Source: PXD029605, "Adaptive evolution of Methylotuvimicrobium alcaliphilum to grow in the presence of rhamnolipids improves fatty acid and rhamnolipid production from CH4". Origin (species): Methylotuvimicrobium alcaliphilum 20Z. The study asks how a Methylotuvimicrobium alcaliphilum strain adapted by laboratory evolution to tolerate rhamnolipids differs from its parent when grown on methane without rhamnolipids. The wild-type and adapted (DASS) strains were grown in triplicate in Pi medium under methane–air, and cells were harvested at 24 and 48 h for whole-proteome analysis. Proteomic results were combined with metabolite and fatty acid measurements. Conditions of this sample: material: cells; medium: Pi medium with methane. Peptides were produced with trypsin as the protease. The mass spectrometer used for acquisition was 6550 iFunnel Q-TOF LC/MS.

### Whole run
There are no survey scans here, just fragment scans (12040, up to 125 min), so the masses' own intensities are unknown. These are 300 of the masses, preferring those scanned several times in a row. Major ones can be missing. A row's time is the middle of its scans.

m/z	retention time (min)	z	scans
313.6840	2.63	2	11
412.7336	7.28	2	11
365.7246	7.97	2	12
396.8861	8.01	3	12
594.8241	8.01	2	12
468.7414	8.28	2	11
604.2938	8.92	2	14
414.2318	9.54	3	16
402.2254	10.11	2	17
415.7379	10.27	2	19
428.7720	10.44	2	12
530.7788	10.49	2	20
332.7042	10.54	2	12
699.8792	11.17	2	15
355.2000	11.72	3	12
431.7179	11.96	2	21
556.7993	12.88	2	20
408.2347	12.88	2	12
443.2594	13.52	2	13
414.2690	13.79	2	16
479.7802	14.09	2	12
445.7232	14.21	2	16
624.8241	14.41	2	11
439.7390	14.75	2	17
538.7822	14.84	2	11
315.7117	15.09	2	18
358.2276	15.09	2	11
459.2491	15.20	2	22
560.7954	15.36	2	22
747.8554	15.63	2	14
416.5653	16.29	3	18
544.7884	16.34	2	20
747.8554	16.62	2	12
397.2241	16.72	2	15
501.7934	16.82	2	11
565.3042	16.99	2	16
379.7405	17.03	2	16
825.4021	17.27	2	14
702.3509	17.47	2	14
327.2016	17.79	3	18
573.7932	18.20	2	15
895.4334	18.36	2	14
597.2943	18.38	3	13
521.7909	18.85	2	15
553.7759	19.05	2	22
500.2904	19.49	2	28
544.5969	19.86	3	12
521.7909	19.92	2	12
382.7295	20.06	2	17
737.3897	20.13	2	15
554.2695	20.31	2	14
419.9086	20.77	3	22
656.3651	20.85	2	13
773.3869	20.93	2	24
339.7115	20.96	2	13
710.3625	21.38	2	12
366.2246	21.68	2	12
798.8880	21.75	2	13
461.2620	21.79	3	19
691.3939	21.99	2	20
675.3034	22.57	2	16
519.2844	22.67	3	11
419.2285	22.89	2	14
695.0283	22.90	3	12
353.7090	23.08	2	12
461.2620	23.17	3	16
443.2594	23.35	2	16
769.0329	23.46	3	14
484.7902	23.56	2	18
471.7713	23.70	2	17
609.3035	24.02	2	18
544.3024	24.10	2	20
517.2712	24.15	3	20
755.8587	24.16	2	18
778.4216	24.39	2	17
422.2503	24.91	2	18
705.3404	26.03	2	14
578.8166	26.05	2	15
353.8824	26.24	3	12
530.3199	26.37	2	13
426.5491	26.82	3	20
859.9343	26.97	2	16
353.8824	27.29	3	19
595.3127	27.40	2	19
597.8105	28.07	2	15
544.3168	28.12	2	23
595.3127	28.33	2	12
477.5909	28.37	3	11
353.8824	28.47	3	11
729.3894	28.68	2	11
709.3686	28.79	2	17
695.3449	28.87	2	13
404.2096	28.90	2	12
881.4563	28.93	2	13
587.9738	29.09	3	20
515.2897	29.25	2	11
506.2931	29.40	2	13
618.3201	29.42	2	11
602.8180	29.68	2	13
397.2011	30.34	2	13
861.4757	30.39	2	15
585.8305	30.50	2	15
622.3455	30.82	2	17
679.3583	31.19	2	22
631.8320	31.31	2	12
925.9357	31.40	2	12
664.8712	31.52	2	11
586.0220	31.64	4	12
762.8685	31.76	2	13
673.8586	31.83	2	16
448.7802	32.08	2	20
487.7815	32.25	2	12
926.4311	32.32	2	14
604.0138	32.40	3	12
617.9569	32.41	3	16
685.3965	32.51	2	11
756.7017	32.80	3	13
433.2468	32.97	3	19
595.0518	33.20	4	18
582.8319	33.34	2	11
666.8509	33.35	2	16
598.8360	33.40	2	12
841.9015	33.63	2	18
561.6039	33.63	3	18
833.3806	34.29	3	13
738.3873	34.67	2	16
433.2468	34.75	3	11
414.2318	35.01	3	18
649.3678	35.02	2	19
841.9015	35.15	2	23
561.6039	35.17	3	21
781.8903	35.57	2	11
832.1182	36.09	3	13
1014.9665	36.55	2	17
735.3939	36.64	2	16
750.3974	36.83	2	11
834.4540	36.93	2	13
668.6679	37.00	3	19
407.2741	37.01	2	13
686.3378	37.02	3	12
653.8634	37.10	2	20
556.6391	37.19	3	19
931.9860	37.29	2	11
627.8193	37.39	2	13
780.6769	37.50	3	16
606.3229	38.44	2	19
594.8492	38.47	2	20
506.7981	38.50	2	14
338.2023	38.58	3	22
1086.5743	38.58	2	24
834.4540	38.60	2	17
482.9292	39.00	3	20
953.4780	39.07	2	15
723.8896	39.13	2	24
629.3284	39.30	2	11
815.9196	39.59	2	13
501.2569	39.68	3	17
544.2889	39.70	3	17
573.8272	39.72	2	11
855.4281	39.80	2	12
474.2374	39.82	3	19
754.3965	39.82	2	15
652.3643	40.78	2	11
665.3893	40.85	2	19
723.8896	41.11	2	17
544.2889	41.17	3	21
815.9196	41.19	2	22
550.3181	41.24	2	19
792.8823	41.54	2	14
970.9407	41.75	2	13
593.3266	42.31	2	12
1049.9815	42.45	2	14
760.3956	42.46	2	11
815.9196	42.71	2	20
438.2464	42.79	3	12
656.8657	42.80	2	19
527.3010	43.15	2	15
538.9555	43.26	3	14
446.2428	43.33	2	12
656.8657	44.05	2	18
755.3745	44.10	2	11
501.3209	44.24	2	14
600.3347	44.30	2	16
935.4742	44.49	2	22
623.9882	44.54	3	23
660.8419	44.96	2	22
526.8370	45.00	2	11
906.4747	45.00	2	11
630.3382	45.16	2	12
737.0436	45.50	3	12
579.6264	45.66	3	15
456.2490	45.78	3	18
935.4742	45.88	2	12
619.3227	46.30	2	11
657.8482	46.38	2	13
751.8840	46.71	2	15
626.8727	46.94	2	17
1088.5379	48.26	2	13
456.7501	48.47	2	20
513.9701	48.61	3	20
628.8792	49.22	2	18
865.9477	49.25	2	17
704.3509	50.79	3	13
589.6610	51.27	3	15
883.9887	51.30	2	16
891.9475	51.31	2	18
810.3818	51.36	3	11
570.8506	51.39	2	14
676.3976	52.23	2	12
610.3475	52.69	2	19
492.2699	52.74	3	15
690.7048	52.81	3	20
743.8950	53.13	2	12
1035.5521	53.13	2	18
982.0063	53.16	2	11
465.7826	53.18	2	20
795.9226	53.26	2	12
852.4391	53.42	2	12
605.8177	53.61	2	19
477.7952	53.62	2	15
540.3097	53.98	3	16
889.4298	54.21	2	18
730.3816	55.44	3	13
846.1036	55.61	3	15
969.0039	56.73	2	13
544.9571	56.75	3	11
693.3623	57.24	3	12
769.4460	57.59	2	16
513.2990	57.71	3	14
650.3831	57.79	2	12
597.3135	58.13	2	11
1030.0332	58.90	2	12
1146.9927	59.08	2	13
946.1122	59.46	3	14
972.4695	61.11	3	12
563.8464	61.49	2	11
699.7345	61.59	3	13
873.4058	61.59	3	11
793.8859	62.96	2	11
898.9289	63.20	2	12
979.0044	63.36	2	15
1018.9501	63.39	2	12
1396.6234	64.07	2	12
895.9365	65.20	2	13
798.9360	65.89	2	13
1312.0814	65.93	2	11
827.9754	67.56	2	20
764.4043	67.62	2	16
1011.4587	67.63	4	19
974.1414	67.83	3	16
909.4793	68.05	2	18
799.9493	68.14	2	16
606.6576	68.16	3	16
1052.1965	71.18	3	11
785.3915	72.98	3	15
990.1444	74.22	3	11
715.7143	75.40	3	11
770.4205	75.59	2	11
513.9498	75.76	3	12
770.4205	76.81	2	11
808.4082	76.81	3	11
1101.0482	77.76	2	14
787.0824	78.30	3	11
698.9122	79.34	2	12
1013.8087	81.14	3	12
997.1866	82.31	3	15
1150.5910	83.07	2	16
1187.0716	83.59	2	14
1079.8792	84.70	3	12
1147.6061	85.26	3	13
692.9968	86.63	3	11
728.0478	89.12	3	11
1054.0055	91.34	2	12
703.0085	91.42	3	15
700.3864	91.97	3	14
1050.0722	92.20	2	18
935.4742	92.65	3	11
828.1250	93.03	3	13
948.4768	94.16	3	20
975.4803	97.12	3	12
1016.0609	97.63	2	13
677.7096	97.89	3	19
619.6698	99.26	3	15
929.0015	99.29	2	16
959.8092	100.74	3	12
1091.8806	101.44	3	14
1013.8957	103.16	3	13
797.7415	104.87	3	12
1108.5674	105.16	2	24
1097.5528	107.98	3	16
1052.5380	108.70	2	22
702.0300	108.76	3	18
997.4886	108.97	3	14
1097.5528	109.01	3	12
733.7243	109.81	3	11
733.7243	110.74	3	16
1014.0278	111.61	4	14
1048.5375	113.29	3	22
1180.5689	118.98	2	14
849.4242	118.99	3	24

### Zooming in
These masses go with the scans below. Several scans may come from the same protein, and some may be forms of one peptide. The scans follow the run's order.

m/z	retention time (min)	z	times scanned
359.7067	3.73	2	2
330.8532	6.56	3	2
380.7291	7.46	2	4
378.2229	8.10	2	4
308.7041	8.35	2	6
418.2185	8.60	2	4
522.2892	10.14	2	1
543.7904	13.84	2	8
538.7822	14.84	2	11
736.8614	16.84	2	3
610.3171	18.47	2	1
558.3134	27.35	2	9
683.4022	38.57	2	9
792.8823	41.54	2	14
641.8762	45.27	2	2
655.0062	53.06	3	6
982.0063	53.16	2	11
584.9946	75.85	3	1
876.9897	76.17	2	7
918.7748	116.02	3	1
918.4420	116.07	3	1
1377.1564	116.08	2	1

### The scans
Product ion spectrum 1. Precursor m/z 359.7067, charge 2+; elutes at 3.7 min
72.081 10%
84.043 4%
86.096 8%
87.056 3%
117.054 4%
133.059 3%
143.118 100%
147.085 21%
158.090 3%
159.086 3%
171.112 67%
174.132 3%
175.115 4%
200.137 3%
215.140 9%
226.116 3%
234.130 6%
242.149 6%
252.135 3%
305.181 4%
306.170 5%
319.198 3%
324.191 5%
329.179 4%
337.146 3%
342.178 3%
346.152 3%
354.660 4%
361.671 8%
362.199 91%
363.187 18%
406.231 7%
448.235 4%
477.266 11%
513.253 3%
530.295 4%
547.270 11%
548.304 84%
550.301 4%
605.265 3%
Labelled peaks: 72.081 -> immonium V | 143.118 -> a2 | 171.112 -> b2 | 242.149 -> b3 | 305.181 -> y3 | 324.191 -> y7^2+ | 406.231 -> y4 | 477.266 -> y5 | 530.295 -> y6-H2O | 548.304 -> y6
Likeliest peptide: AVAATASK [99%]

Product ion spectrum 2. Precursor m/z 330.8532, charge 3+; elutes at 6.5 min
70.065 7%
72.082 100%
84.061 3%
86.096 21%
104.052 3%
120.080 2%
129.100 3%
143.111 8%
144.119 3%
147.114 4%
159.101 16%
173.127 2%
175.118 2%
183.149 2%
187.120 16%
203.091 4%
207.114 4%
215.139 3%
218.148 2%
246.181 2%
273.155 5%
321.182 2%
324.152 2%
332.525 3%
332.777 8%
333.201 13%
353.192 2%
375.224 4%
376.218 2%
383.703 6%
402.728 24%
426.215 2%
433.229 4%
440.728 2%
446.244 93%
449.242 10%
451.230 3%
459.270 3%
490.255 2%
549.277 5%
Labelled peaks: 70.065 -> immonium P | 72.082 -> immonium V | 175.118 -> y1 | 353.192 -> y6^2+ | 402.728 -> y7^2+ | 446.244 -> y8^2+ | 549.277 -> y5
Likeliest peptide: VSVRPGYGR [90%]

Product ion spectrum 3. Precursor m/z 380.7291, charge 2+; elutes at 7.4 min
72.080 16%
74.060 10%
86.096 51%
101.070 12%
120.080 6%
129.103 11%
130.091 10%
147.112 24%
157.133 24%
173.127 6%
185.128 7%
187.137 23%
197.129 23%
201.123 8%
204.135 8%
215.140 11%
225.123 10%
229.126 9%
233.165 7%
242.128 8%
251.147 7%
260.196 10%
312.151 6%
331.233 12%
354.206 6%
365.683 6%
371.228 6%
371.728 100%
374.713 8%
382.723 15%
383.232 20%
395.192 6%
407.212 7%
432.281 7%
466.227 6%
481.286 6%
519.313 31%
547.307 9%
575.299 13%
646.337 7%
Labelled peaks: 74.060 -> immonium T | 86.096 -> immonium L/I | 101.070 -> a1 | 129.103 -> y1-H2O | 147.112 -> y1 | 157.133 -> int. AI-CO | 173.127 -> int. LS-CO | 185.128 -> int. AI | 201.123 -> int. LS | 225.123 -> b2-NH3 | 260.196 -> y2 | 312.151 -> b3-NH3 | 331.233 -> y3 | 371.728 -> p-H2O^2+ | 432.281 -> y4 | 519.313 -> y5
Likeliest peptide: QLSTAIK [99%]

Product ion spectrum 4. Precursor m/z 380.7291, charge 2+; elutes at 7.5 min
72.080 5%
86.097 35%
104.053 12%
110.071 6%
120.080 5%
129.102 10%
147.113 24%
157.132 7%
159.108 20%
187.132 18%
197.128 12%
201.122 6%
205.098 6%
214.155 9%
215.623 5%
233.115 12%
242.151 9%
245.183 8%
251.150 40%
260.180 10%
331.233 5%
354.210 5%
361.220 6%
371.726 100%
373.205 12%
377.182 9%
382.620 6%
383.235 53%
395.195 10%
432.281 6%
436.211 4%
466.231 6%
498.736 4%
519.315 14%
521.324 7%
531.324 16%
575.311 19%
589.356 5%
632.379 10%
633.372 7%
Same precursor as scan 3 and at about the same time. The peaks in common include that scan's y1, y3, y4 and y5.
Labelled peaks: 86.097 -> immonium L/I | 129.102 -> y1-H2O | 147.113 -> y1 | 214.155 -> a2 | 242.151 -> b2 | 331.233 -> y3 | 371.726 -> p-H2O^2+ | 373.205 -> int. LSTA | 432.281 -> y4 | 519.315 -> y5
Likeliest peptide: QLSTAIK [95%]

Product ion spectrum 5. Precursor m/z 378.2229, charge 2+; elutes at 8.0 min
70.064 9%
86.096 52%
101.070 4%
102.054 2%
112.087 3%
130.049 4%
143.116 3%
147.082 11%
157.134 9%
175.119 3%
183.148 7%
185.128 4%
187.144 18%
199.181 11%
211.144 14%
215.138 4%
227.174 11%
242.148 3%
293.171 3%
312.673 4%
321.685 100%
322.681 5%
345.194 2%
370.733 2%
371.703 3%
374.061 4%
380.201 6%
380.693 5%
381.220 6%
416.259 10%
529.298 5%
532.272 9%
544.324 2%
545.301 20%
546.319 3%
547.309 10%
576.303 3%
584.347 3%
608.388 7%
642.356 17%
Labelled peaks: 70.064 -> immonium P | 86.096 -> immonium L/I | 102.054 -> immonium E | 112.087 -> immonium R-NH3 | 157.134 -> int. AI-CO | 175.119 -> y1 | 183.148 -> a2 | 185.128 -> int. AI | 211.144 -> b2 | 242.148 -> int. GAI | 312.673 -> y6-H2O^2+ | 321.685 -> y6^2+ | 416.259 -> y4 | 545.301 -> y5 | 642.356 -> y6
Likeliest peptide: LPEGAIR [95%]

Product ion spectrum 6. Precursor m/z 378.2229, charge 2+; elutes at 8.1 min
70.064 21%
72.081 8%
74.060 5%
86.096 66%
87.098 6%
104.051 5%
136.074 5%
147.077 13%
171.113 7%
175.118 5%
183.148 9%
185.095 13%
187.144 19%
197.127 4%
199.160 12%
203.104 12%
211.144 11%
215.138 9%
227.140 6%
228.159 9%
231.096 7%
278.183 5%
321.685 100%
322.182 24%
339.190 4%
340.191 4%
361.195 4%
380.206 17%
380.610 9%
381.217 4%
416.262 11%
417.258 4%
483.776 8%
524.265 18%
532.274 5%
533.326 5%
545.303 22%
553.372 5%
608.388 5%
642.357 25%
The same precursor as scan 5 and at about the same time. Recurring here: scan 5's b2, y1, y4, y5, y6 and y6^2+.
Labelled peaks: 70.064 -> immonium P | 86.096 -> immonium L/I | 87.098 -> immonium L/I iso1 | 175.118 -> y1 | 183.148 -> a2 | 211.144 -> b2 | 321.685 -> y6^2+ | 322.182 -> b3-H2O | 340.191 -> b3 | 416.262 -> y4 | 545.303 -> y5 | 642.357 -> y6
Likeliest peptide: LPEGAIR [90%]

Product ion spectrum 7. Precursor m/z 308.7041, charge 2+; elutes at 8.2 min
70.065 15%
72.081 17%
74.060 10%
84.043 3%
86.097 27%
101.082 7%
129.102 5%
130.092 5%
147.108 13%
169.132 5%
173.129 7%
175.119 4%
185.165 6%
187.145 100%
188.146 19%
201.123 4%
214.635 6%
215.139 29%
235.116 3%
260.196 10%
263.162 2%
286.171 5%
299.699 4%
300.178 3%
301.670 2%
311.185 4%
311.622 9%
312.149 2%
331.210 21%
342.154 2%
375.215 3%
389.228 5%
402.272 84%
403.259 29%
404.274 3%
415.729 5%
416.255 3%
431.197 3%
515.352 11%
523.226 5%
Labelled peaks: none made
Likeliest peptide: none found

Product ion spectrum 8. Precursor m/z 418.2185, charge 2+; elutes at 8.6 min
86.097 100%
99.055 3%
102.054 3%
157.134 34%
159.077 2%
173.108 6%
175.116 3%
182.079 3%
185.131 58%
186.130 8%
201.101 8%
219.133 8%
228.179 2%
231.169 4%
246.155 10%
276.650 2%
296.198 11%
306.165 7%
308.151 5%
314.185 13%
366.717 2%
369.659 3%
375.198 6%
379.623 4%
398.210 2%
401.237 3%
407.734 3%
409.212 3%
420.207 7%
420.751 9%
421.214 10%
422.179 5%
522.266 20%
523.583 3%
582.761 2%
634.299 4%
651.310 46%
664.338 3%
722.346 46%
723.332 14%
Labelled peaks: 86.097 -> immonium L/I | 102.054 -> immonium E | 157.134 -> a2 | 175.116 -> y1 | 185.131 -> b2 | 246.155 -> y2 | 375.198 -> y3 | 409.212 -> p-H2O^2+ | 522.266 -> y4 | 651.310 -> y5 | 722.346 -> y6
Likeliest peptide: IAEFEAR [99%]

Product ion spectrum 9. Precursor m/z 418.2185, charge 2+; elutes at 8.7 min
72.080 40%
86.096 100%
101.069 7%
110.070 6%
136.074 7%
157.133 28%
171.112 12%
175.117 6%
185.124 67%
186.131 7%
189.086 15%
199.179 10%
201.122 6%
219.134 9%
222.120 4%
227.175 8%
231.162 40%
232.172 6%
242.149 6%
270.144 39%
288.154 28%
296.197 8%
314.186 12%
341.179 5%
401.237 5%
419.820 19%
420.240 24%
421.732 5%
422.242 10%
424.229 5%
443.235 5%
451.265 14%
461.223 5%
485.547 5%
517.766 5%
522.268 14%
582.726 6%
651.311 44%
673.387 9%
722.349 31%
Same precursor as scan 8 and at about the same time. The peaks in common include that scan's y1, y4, y5 and y6.
Labelled peaks: 86.096 -> immonium L/I | 157.133 -> a2 | 175.117 -> y1 | 443.235 -> b4-H2O | 522.268 -> y4 | 651.311 -> y5 | 722.349 -> y6
Likeliest peptide: IAEFEAR [99%]

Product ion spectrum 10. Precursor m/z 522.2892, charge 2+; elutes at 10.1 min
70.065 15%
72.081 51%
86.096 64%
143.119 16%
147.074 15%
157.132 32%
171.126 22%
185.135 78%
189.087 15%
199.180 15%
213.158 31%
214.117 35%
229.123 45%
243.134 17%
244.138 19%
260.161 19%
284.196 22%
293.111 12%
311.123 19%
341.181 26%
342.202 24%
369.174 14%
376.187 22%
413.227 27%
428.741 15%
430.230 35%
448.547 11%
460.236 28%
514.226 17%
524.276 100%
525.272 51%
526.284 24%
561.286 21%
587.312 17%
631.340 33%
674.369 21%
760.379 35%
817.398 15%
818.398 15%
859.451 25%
Labelled peaks: 72.081 -> immonium V | 86.096 -> immonium L/I | 157.132 -> a2 | 284.196 -> b3 | 342.202 -> int. LVE | 430.230 -> y9^2+ | 631.340 -> y7 | 760.379 -> y8 | 859.451 -> y9
Likeliest peptide: ALVEAGADAVK [90%]

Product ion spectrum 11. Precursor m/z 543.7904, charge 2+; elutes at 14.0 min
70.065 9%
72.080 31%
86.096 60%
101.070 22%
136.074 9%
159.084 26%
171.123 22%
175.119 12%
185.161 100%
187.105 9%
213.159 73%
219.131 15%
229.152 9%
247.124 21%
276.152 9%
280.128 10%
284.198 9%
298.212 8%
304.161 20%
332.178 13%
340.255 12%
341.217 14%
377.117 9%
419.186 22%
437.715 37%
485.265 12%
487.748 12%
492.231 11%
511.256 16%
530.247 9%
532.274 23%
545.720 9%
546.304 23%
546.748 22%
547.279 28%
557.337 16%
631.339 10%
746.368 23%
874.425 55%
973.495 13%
Labelled peaks: 72.080 -> immonium V | 86.096 -> immonium L/I | 101.070 -> immonium Q | 175.119 -> y1 | 185.161 -> a2 | 213.159 -> b2 | 304.161 -> y2 | 341.217 -> b3 | 419.186 -> y3 | 437.715 -> y7^2+ | 532.274 -> y4 | 631.339 -> y5 | 746.368 -> y6 | 874.425 -> y7 | 973.495 -> y8
Likeliest peptide: IVQDVLDER [99%]

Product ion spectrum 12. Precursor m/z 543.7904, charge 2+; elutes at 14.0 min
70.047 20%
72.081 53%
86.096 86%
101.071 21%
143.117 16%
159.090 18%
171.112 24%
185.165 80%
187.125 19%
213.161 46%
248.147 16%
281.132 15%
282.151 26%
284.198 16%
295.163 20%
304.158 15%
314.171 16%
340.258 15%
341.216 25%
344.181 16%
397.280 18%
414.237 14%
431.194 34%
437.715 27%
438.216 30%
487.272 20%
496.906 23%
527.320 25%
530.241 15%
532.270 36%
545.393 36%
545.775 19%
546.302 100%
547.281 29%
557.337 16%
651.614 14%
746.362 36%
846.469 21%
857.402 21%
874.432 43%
Same precursor as scan 11 and at about the same time. Shared peaks include scan 11's b2, b3, y2, y4, y6, y7 and y7^2+.
Labelled peaks: 72.081 -> immonium V | 86.096 -> immonium L/I | 101.071 -> immonium Q | 185.165 -> a2 | 213.161 -> b2 | 304.158 -> y2 | 341.216 -> b3 | 437.715 -> y7^2+ | 438.216 -> y7^2+ iso1 | 532.270 -> y4 | 746.362 -> y6 | 857.402 -> y7-NH3 | 874.432 -> y7
Likeliest peptide: IVQDVLDER [99%]

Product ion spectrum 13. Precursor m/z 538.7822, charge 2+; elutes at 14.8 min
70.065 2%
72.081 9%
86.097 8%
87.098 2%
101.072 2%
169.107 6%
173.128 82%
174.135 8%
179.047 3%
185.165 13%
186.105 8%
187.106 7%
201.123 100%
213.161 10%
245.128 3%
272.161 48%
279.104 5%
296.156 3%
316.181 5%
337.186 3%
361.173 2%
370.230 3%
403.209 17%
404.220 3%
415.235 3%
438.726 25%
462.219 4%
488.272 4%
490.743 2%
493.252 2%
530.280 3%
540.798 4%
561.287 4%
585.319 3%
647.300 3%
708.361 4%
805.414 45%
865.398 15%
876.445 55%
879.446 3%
Labelled peaks: none made
Likeliest peptide: no confident match

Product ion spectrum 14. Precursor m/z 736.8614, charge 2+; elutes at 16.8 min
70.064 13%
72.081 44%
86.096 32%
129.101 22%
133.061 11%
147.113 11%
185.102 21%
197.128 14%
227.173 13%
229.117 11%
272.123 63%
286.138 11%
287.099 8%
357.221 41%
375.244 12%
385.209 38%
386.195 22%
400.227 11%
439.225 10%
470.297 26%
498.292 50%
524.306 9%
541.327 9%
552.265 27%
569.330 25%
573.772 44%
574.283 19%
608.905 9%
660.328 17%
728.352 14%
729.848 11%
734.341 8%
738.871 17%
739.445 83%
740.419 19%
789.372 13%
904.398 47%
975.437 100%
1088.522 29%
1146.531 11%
Labelled peaks: 72.081 -> immonium V | 86.096 -> immonium L/I | 129.101 -> a2 | 147.113 -> y1 | 229.117 -> int. DL | 272.123 -> b3 | 286.138 -> int. GDL | 287.099 -> int. GND | 385.209 -> b4 | 470.297 -> a5 | 498.292 -> b5 | 569.330 -> b6 | 660.328 -> y6 | 728.352 -> p-NH3^2+ | 789.372 -> y7 | 904.398 -> y8 | 975.437 -> y9 | 1088.522 -> y10
Likeliest peptide: VGDLIADEGNDNLK [99%]

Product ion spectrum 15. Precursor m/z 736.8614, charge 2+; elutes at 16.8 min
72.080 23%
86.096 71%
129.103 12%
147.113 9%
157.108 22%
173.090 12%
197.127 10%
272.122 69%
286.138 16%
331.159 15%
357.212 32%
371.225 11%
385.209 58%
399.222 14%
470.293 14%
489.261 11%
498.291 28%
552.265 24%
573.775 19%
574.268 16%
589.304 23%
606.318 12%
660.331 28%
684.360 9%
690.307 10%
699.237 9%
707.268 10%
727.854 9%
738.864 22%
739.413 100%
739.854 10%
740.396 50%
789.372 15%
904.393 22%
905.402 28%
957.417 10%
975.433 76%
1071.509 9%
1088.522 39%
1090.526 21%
The same precursor as scan 14 and at about the same time. Recurring here: that scan's b4, b5, y1, y6, y7, y8, y9 and y10.
Labelled peaks: 72.080 -> immonium V | 86.096 -> immonium L/I | 129.103 -> a2 | 147.113 -> y1 | 272.122 -> b3 | 286.138 -> int. GDL | 357.212 -> y3-NH3 | 385.209 -> b4 | 399.222 -> int. GDLI | 470.293 -> a5 | 489.261 -> y4 | 498.291 -> b5 | 660.331 -> y6 | 684.360 -> b7 | 727.854 -> p-H2O^2+ | 789.372 -> y7 | 904.393 -> y8 | 957.417 -> y9-H2O | 975.433 -> y9 | 1071.509 -> y10-NH3 | 1088.522 -> y10
Likeliest peptide: VGDLIADEGNDNLK [99%]

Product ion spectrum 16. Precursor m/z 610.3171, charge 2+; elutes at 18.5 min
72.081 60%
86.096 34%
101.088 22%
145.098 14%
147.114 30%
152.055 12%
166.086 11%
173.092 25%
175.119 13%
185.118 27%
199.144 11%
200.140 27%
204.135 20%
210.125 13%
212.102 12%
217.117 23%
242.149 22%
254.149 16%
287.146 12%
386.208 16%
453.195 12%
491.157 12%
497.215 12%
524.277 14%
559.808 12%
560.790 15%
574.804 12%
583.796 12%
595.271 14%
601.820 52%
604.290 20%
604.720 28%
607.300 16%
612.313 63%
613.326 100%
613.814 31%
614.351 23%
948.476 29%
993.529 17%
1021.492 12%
Labelled peaks: 72.081 -> immonium V | 86.096 -> immonium L/I | 145.098 -> a2 | 147.114 -> y1 | 173.092 -> b2 | 217.117 -> y2-NH3 | 254.149 -> b3-H2O | 386.208 -> b4 | 524.277 -> y9^2+ | 574.804 -> y10^2+ | 613.326 -> b6 | 948.476 -> y8
Likeliest peptide: ATVNQVMELSK [99%]

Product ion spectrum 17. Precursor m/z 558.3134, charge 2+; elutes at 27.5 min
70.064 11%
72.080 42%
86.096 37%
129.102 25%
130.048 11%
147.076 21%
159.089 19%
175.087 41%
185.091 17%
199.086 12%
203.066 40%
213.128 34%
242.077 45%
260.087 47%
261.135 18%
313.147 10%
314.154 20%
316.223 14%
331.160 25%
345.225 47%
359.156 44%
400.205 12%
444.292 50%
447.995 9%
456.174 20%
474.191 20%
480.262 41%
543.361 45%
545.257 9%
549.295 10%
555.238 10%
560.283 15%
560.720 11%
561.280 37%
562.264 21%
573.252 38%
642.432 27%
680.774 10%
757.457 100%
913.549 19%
Labelled peaks: none made
Likeliest peptide: no reliable match

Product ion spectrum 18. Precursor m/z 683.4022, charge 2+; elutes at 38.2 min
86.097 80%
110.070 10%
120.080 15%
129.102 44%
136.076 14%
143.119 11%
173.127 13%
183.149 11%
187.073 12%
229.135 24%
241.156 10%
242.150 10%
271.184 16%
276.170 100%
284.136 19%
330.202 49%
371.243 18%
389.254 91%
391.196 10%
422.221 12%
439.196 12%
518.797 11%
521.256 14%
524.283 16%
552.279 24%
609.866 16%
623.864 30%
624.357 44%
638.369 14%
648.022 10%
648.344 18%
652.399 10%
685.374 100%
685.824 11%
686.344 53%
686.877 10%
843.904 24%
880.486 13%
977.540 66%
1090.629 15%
Labelled peaks: none made
Likeliest peptide: unidentified

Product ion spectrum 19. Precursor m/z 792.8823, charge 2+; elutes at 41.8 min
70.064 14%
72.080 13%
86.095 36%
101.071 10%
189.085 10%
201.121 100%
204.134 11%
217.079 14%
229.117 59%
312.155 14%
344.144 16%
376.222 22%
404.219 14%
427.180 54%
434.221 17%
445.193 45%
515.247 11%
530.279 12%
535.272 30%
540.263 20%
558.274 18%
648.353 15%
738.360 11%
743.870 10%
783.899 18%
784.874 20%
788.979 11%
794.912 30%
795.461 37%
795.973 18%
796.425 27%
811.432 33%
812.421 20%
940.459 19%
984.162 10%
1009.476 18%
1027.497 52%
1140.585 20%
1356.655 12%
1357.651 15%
Labelled peaks: 86.095 -> immonium L/I | 201.121 -> a2 | 204.134 -> y2 | 229.117 -> b2 | 344.144 -> b3 | 427.180 -> b4-H2O | 434.221 -> y4 | 445.193 -> b4 | 530.279 -> a5 | 535.272 -> y5 | 540.263 -> b5-H2O | 558.274 -> b5 | 648.353 -> y6 | 811.432 -> y7 | 940.459 -> y8 | 1009.476 -> y9-H2O | 1027.497 -> y9 | 1140.585 -> y10 | 1356.655 -> y12 | 1357.651 -> y12 iso1
Likeliest peptide: DIDTLSEYITETGK [99%]

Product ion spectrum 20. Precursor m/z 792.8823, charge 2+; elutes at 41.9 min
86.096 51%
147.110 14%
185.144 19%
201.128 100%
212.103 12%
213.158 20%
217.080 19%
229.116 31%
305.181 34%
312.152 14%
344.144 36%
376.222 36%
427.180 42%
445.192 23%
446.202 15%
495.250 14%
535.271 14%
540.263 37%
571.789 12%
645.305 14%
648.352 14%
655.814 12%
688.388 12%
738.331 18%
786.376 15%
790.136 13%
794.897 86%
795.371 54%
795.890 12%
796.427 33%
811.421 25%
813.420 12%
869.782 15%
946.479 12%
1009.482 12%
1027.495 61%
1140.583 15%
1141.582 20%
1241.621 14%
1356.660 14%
The same precursor as scan 19 and at about the same time. Shared peaks include scan 19's b3, b4, y5, y6, y7, y9, y10 and y12.
Labelled peaks: 86.096 -> immonium L/I | 217.080 -> int. DT | 229.116 -> b2 | 305.181 -> y3 | 344.144 -> b3 | 427.180 -> b4-H2O | 445.192 -> b4 | 535.271 -> y5 | 540.263 -> b5-H2O | 645.305 -> b6 | 648.352 -> y6 | 811.421 -> y7 | 1009.482 -> y9-H2O | 1027.495 -> y9 | 1140.583 -> y10 | 1141.582 -> y10 iso1 | 1241.621 -> y11 | 1356.660 -> y12
Likeliest peptide: DIDTLSEYITETGK [99%]

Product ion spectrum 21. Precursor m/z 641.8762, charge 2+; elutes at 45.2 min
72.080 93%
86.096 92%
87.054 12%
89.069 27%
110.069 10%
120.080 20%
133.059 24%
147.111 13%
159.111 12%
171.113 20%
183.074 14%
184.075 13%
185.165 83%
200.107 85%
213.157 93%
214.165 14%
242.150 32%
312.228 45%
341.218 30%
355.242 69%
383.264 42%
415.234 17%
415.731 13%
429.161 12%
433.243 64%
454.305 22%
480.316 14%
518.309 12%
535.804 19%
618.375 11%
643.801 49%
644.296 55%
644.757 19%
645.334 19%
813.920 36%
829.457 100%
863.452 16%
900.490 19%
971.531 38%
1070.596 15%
Labelled peaks: 72.080 -> immonium V | 86.096 -> immonium L/I | 120.080 -> immonium F | 171.113 -> int. VA | 185.165 -> a2 | 213.157 -> b2 | 242.150 -> int. VAA | 312.228 -> b3 | 383.264 -> b4 | 415.234 -> y7^2+ | 454.305 -> b5 | 518.309 -> y4 | 535.804 -> y10^2+ | 829.457 -> y7 | 900.490 -> y8 | 971.531 -> y9 | 1070.596 -> y10
Likeliest peptide: VIVAAPDVPVFR [90%]

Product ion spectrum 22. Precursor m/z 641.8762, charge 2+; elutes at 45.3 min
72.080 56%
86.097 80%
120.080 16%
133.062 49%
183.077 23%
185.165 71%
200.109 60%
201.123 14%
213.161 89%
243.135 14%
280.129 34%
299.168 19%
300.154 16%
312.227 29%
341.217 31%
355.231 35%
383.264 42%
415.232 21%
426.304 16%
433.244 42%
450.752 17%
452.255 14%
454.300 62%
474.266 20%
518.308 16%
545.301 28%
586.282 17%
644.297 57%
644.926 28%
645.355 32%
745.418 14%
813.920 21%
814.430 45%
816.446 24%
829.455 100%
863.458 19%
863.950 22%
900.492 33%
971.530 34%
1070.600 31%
The same precursor as scan 21 and at about the same time. Recurring here: that scan's b4, b5, y4, y7, y7^2+, y8, y9 and y10.
Labelled peaks: 72.080 -> immonium V | 86.097 -> immonium L/I | 120.080 -> immonium F | 185.165 -> a2 | 213.161 -> b2 | 312.227 -> b3 | 355.231 -> int. IVAA | 383.264 -> b4 | 415.232 -> y7^2+ | 426.304 -> a5 | 450.752 -> y8^2+ | 454.300 -> b5 | 518.308 -> y4 | 829.455 -> y7 | 900.492 -> y8 | 971.530 -> y9 | 1070.600 -> y10
Likeliest peptide: VIVAAPDVPVFR [90%]

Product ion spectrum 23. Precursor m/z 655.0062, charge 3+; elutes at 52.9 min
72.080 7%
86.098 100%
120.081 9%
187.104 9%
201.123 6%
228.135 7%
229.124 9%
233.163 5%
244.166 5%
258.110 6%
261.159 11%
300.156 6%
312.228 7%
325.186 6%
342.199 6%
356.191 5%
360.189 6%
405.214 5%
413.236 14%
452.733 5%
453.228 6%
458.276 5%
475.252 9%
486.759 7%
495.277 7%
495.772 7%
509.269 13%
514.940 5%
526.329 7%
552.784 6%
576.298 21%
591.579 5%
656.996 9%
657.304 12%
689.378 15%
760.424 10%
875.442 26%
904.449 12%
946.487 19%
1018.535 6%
Labelled peaks: 72.080 -> immonium V | 86.098 -> immonium L/I | 120.081 -> immonium F | 201.123 -> y2-NH3 | 228.135 -> int. NI | 229.124 -> y5-H2O^2+ | 233.163 -> a2 | 258.110 -> int. ADA | 261.159 -> b2 | 300.156 -> int. IAD | 356.191 -> int. QNI | 405.214 -> b4 | 475.252 -> y5 | 576.298 -> y6 | 689.378 -> y7 | 760.424 -> y8 | 875.442 -> y9 | 904.449 -> b9 | 946.487 -> y10
Likeliest peptide: LFGSVGTQNIADALTEAGAK [90%]

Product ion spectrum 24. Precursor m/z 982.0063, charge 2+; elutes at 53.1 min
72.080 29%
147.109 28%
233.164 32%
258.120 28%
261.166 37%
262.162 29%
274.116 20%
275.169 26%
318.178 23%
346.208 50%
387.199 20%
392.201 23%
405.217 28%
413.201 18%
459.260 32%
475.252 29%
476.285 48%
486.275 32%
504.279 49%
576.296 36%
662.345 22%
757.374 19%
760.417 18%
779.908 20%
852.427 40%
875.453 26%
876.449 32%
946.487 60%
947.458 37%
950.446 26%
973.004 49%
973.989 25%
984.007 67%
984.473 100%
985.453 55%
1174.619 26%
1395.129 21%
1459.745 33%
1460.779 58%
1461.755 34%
Same neutral mass as scan 23, in a different charge state and at about the same time. Shared peaks include that scan's b4, y5, y6, y8, y9 and y10.
Labelled peaks: 72.080 -> immonium V | 233.164 -> a2 | 275.169 -> y3 | 318.178 -> b3 | 346.208 -> y4 | 387.199 -> b4-H2O | 405.217 -> b4 | 475.252 -> y5 | 476.285 -> a5 | 486.275 -> b5-H2O | 504.279 -> b5 | 576.296 -> y6 | 662.345 -> b7 | 760.417 -> y8 | 779.908 -> y16^2+ | 875.453 -> y9 | 946.487 -> y10 | 973.004 -> p-H2O^2+ | 1459.745 -> y15
Likeliest peptide: LFGSVGTQNIADALTEAGAK [99%]

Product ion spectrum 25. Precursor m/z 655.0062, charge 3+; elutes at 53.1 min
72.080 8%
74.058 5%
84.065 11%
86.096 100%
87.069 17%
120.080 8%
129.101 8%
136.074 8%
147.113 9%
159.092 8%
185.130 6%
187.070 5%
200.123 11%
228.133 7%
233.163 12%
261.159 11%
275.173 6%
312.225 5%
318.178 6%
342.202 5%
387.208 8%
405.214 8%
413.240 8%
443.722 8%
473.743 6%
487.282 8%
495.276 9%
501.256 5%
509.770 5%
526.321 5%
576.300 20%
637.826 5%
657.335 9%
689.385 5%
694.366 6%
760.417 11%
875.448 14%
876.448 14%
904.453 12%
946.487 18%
The same precursor as scan 23 and at about the same time. Shared peaks include that scan's b2, b4, b9, y6, y7, y8, y9 and y10.
Labelled peaks: 72.080 -> immonium V | 86.096 -> immonium L/I | 120.080 -> immonium F | 129.101 -> y1-H2O | 147.113 -> y1 | 185.130 -> int. IA | 187.070 -> int. AD | 228.133 -> int. NI | 233.163 -> a2 | 261.159 -> b2 | 275.173 -> y3 | 318.178 -> b3 | 387.208 -> b4-H2O | 405.214 -> b4 | 473.743 -> y10^2+ | 576.300 -> y6 | 689.385 -> y7 | 760.417 -> y8 | 875.448 -> y9 | 876.448 -> y9 iso1 | 904.453 -> b9 | 946.487 -> y10
Likeliest peptide: LFGSVGTQNIADALTEAGAK [99%]

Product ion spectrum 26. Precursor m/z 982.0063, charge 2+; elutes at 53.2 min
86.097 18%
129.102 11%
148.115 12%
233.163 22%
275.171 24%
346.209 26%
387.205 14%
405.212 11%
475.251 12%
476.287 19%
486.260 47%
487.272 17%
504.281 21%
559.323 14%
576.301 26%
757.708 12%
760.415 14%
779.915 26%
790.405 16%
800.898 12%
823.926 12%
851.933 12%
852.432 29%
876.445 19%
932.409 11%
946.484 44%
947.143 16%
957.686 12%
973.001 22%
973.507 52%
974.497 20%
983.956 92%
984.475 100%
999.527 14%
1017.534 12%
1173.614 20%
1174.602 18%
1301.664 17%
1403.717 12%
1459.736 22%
Same precursor as scan 24 and at about the same time. The peaks in common include scan 24's y3, y4, y5, y6, y8, y10, y15 and y16^2+.
Labelled peaks: 86.097 -> immonium L/I | 129.102 -> y1-H2O | 233.163 -> a2 | 275.171 -> y3 | 346.209 -> y4 | 387.205 -> b4-H2O | 405.212 -> b4 | 475.251 -> y5 | 476.287 -> a5 | 504.281 -> b5 | 576.301 -> y6 | 760.415 -> y8 | 779.915 -> y16^2+ | 790.405 -> b8 | 851.933 -> y18^2+ | 946.484 -> y10 | 973.001 -> p-H2O^2+ | 973.507 -> p-NH3^2+ | 999.527 -> b10-H2O | 1017.534 -> b10 | 1173.614 -> y12 | 1301.664 -> y13 | 1459.736 -> y15
Likeliest peptide: LFGSVGTQNIADALTEAGAK [99%]

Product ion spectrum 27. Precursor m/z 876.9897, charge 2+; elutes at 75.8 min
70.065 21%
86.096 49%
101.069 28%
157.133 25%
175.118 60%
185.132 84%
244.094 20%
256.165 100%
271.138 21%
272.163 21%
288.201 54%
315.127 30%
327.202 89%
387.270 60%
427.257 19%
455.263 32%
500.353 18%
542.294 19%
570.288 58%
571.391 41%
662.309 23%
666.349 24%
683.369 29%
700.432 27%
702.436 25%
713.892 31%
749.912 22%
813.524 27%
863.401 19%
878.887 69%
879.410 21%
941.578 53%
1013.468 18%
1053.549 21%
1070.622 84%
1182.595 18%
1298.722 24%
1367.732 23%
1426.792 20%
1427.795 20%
Labelled peaks: 86.096 -> immonium L/I | 101.069 -> immonium Q | 157.133 -> a2 | 175.118 -> y1 | 244.094 -> int. QD | 256.165 -> b3 | 271.138 -> int. AAQ | 288.201 -> y2 | 315.127 -> int. AQD | 327.202 -> b4 | 387.270 -> y3 | 427.257 -> int. IEAI | 455.263 -> b5 | 500.353 -> y4 | 542.294 -> a6 | 570.288 -> b6 | 571.391 -> y5 | 666.349 -> b7-NH3 | 683.369 -> b7 | 700.432 -> y6 | 713.892 -> y12^2+ | 813.524 -> y7 | 941.578 -> y8 | 1053.549 -> b10 | 1070.622 -> y9 | 1182.595 -> b11 | 1298.722 -> y11 | 1426.792 -> y12 | 1427.795 -> y12 iso1
Likeliest peptide: ALAAQDIEQIEAIVLR [99%]

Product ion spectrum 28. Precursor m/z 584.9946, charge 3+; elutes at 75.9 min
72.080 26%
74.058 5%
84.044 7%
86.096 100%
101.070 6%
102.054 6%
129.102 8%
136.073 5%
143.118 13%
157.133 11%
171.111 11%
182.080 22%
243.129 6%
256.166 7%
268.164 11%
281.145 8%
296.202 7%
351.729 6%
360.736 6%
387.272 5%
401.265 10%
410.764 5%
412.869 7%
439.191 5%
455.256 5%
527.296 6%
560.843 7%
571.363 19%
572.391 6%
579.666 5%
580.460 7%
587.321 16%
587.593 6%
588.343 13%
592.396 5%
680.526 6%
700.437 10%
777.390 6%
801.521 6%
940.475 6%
Same neutral mass as scan 27, at another charge and at about the same time. Recurring here: scan 27's b3, y3 and y6.
Labelled peaks: 72.080 -> immonium V | 84.044 -> immonium E-H2O | 86.096 -> immonium L/I | 101.070 -> immonium Q | 102.054 -> immonium E | 157.133 -> a2 | 256.166 -> b3 | 387.272 -> y3 | 527.296 -> y9-NH3^2+ | 700.437 -> y6 | 940.475 -> b9
Likeliest peptide: ALAAQDIEQIEAIVLR [90%]

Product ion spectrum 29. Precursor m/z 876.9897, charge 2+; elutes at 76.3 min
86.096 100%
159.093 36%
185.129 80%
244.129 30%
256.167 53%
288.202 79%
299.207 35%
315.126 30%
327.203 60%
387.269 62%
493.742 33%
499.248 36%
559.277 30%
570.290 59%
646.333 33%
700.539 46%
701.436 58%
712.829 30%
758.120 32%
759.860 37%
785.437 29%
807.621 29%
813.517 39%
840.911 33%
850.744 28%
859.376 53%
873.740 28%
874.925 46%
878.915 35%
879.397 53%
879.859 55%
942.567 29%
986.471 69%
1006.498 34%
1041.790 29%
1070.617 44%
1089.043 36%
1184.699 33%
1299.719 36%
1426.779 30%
The same precursor as scan 27 and at about the same time. Shared peaks include that scan's b3, b4, b6, y2, y3, y7, y9 and y12.
Labelled peaks: 86.096 -> immonium L/I | 185.129 -> b2 | 256.167 -> b3 | 288.202 -> y2 | 299.207 -> a4 | 327.203 -> b4 | 387.269 -> y3 | 570.290 -> b6 | 813.517 -> y7 | 1070.617 -> y9 | 1426.779 -> y12
Likeliest peptide: ALAAQDIEQIEAIVLR [98%]

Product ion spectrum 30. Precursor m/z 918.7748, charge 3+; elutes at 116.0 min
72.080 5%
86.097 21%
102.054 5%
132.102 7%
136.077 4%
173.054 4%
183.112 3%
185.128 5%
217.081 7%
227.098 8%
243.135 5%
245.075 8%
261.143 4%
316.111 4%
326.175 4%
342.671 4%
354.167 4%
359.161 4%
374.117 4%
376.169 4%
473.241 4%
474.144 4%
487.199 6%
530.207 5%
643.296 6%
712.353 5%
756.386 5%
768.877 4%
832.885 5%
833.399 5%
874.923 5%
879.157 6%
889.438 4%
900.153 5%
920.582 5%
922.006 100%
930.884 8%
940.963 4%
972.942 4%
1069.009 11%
Labelled peaks: 72.080 -> immonium V | 86.097 -> immonium L/I | 102.054 -> immonium E | 132.102 -> y1 | 243.135 -> y2-H2O | 261.143 -> y2 | 316.111 -> int. EDA | 374.117 -> int. EDE | 376.169 -> y3 | 487.199 -> y4-H2O | 643.296 -> b6 | 756.386 -> b7 | 768.877 -> b14^2+ | 832.885 -> b15^2+ | 889.438 -> b16^2+
Likeliest peptide: IDVEDAIGVMHQVEQLTQELEDEI with an M+1 precursor [75%] or IDVEDAIGVMHQVEQLTQ(+0.98)ELEDEI [10%]
Either deamidation, or the instrument picked a heavier isotope.

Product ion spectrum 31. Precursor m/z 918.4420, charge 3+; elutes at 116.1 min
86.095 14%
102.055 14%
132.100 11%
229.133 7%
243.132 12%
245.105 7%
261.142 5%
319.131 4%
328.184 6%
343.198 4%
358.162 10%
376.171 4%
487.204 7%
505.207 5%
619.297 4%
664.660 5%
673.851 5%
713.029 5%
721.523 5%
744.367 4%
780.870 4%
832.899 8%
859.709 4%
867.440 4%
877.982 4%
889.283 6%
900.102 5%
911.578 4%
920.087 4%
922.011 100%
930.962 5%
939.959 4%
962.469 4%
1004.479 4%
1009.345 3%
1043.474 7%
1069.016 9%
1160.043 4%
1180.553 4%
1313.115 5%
Labelled peaks: 86.095 -> immonium L/I | 102.055 -> immonium E | 132.100 -> y1 | 243.132 -> y2-H2O | 261.142 -> y2 | 328.184 -> b3 | 358.162 -> y3-H2O | 376.171 -> y3 | 487.204 -> y4-H2O | 505.207 -> y4 | 832.899 -> b15^2+ | 930.962 -> b17-H2O^2+ | 939.959 -> b17^2+ | 1180.553 -> b11
Likeliest peptide: IDVEDAIGVMHQVEQLTQELEDEI [90%]

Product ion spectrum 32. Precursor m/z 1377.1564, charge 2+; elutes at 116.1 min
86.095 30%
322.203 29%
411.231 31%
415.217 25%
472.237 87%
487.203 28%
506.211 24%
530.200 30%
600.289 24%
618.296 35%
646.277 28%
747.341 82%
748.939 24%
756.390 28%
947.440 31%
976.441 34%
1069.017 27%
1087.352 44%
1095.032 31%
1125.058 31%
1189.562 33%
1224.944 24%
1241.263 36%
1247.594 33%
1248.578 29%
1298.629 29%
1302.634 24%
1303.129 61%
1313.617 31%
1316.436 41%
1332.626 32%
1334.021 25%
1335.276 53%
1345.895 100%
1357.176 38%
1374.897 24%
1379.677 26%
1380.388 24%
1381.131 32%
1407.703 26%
Labelled peaks: 86.095 -> immonium L/I | 472.237 -> int. EQLT | 487.203 -> y4-H2O | 600.289 -> y5-H2O | 618.296 -> y5 | 747.341 -> y6 | 756.390 -> b7 | 976.441 -> y8 | 1125.058 -> b20^2+ | 1189.562 -> b21^2+ | 1302.634 -> b23-H2O^2+ | 1303.129 -> b23-H2O^2+ iso1 | 1407.703 -> b13
Likeliest peptide: IDVEDAIGVMHQVEQLTQELEDEI [90%]

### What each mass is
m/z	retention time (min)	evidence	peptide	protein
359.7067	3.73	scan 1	AVAATASK	rplI
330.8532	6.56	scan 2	VSVRPGYGR	rplI
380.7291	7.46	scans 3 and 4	QLSTAIK	rpsR
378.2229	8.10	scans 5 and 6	LPEGAIR	rplI
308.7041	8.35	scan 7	unknown	-
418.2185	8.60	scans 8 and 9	IAEFEAR	rplI
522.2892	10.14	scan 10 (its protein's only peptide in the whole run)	ALVEAGADAVK	guaB (rests on one peptide)
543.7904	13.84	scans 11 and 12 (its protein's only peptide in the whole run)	IVQDVLDER	rsfS (rests on one peptide)
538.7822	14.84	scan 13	unknown	-
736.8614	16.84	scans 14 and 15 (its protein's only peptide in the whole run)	VGDLIADEGNDNLK	erpA (rests on one peptide)
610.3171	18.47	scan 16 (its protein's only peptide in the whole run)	ATVNQVMELSK	ispG (rests on one peptide)
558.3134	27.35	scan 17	unknown	-
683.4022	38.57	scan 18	unknown	-
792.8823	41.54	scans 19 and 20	DIDTLSEYITETGK	rpsR
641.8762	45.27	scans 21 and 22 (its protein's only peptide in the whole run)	VIVAAPDVPVFR	Uncharacterized protein (G4SXR6) (rests on one peptide)
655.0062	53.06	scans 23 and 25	LFGSVGTQNIADALTEAGAK	rplI
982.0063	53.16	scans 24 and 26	LFGSVGTQNIADALTEAGAK	rplI
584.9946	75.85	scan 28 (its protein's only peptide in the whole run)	ALAAQDIEQIEAIVLR	DUF1640 domain-containing protein (G4T3X2) (rests on one peptide)
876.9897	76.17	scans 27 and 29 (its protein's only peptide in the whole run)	ALAAQDIEQIEAIVLR	DUF1640 domain-containing protein (G4T3X2) (rests on one peptide)
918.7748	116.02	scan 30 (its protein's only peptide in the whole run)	IDVEDAIGVMHQVEQLTQELEDEI with an M+1 precursor (uncertain)	Nitrogen regulatory protein P-II (G4T1Z7) (rests on one peptide)
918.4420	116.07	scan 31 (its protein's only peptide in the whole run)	IDVEDAIGVMHQVEQLTQELEDEI	Nitrogen regulatory protein P-II (G4T1Z7) (rests on one peptide)
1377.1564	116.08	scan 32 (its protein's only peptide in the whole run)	IDVEDAIGVMHQVEQLTQELEDEI	Nitrogen regulatory protein P-II (G4T1Z7) (rests on one peptide)

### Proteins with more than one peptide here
- Scans 1, 2, 5, 6, 8, 9, 23, 24, 25 and 26: 5 peptides of Large ribosomal subunit protein bL9 (rplI, G4T061). These scans cover residues 19-27, 36-50, 89-108 and 116-122 of its 148 residues.
- Scans 3, 4, 19 and 20: 2 peptides of Small ribosomal subunit protein bS18 (rpsR, G4T059). These scans cover residues 25-38 and 54-60 of its 75 residues.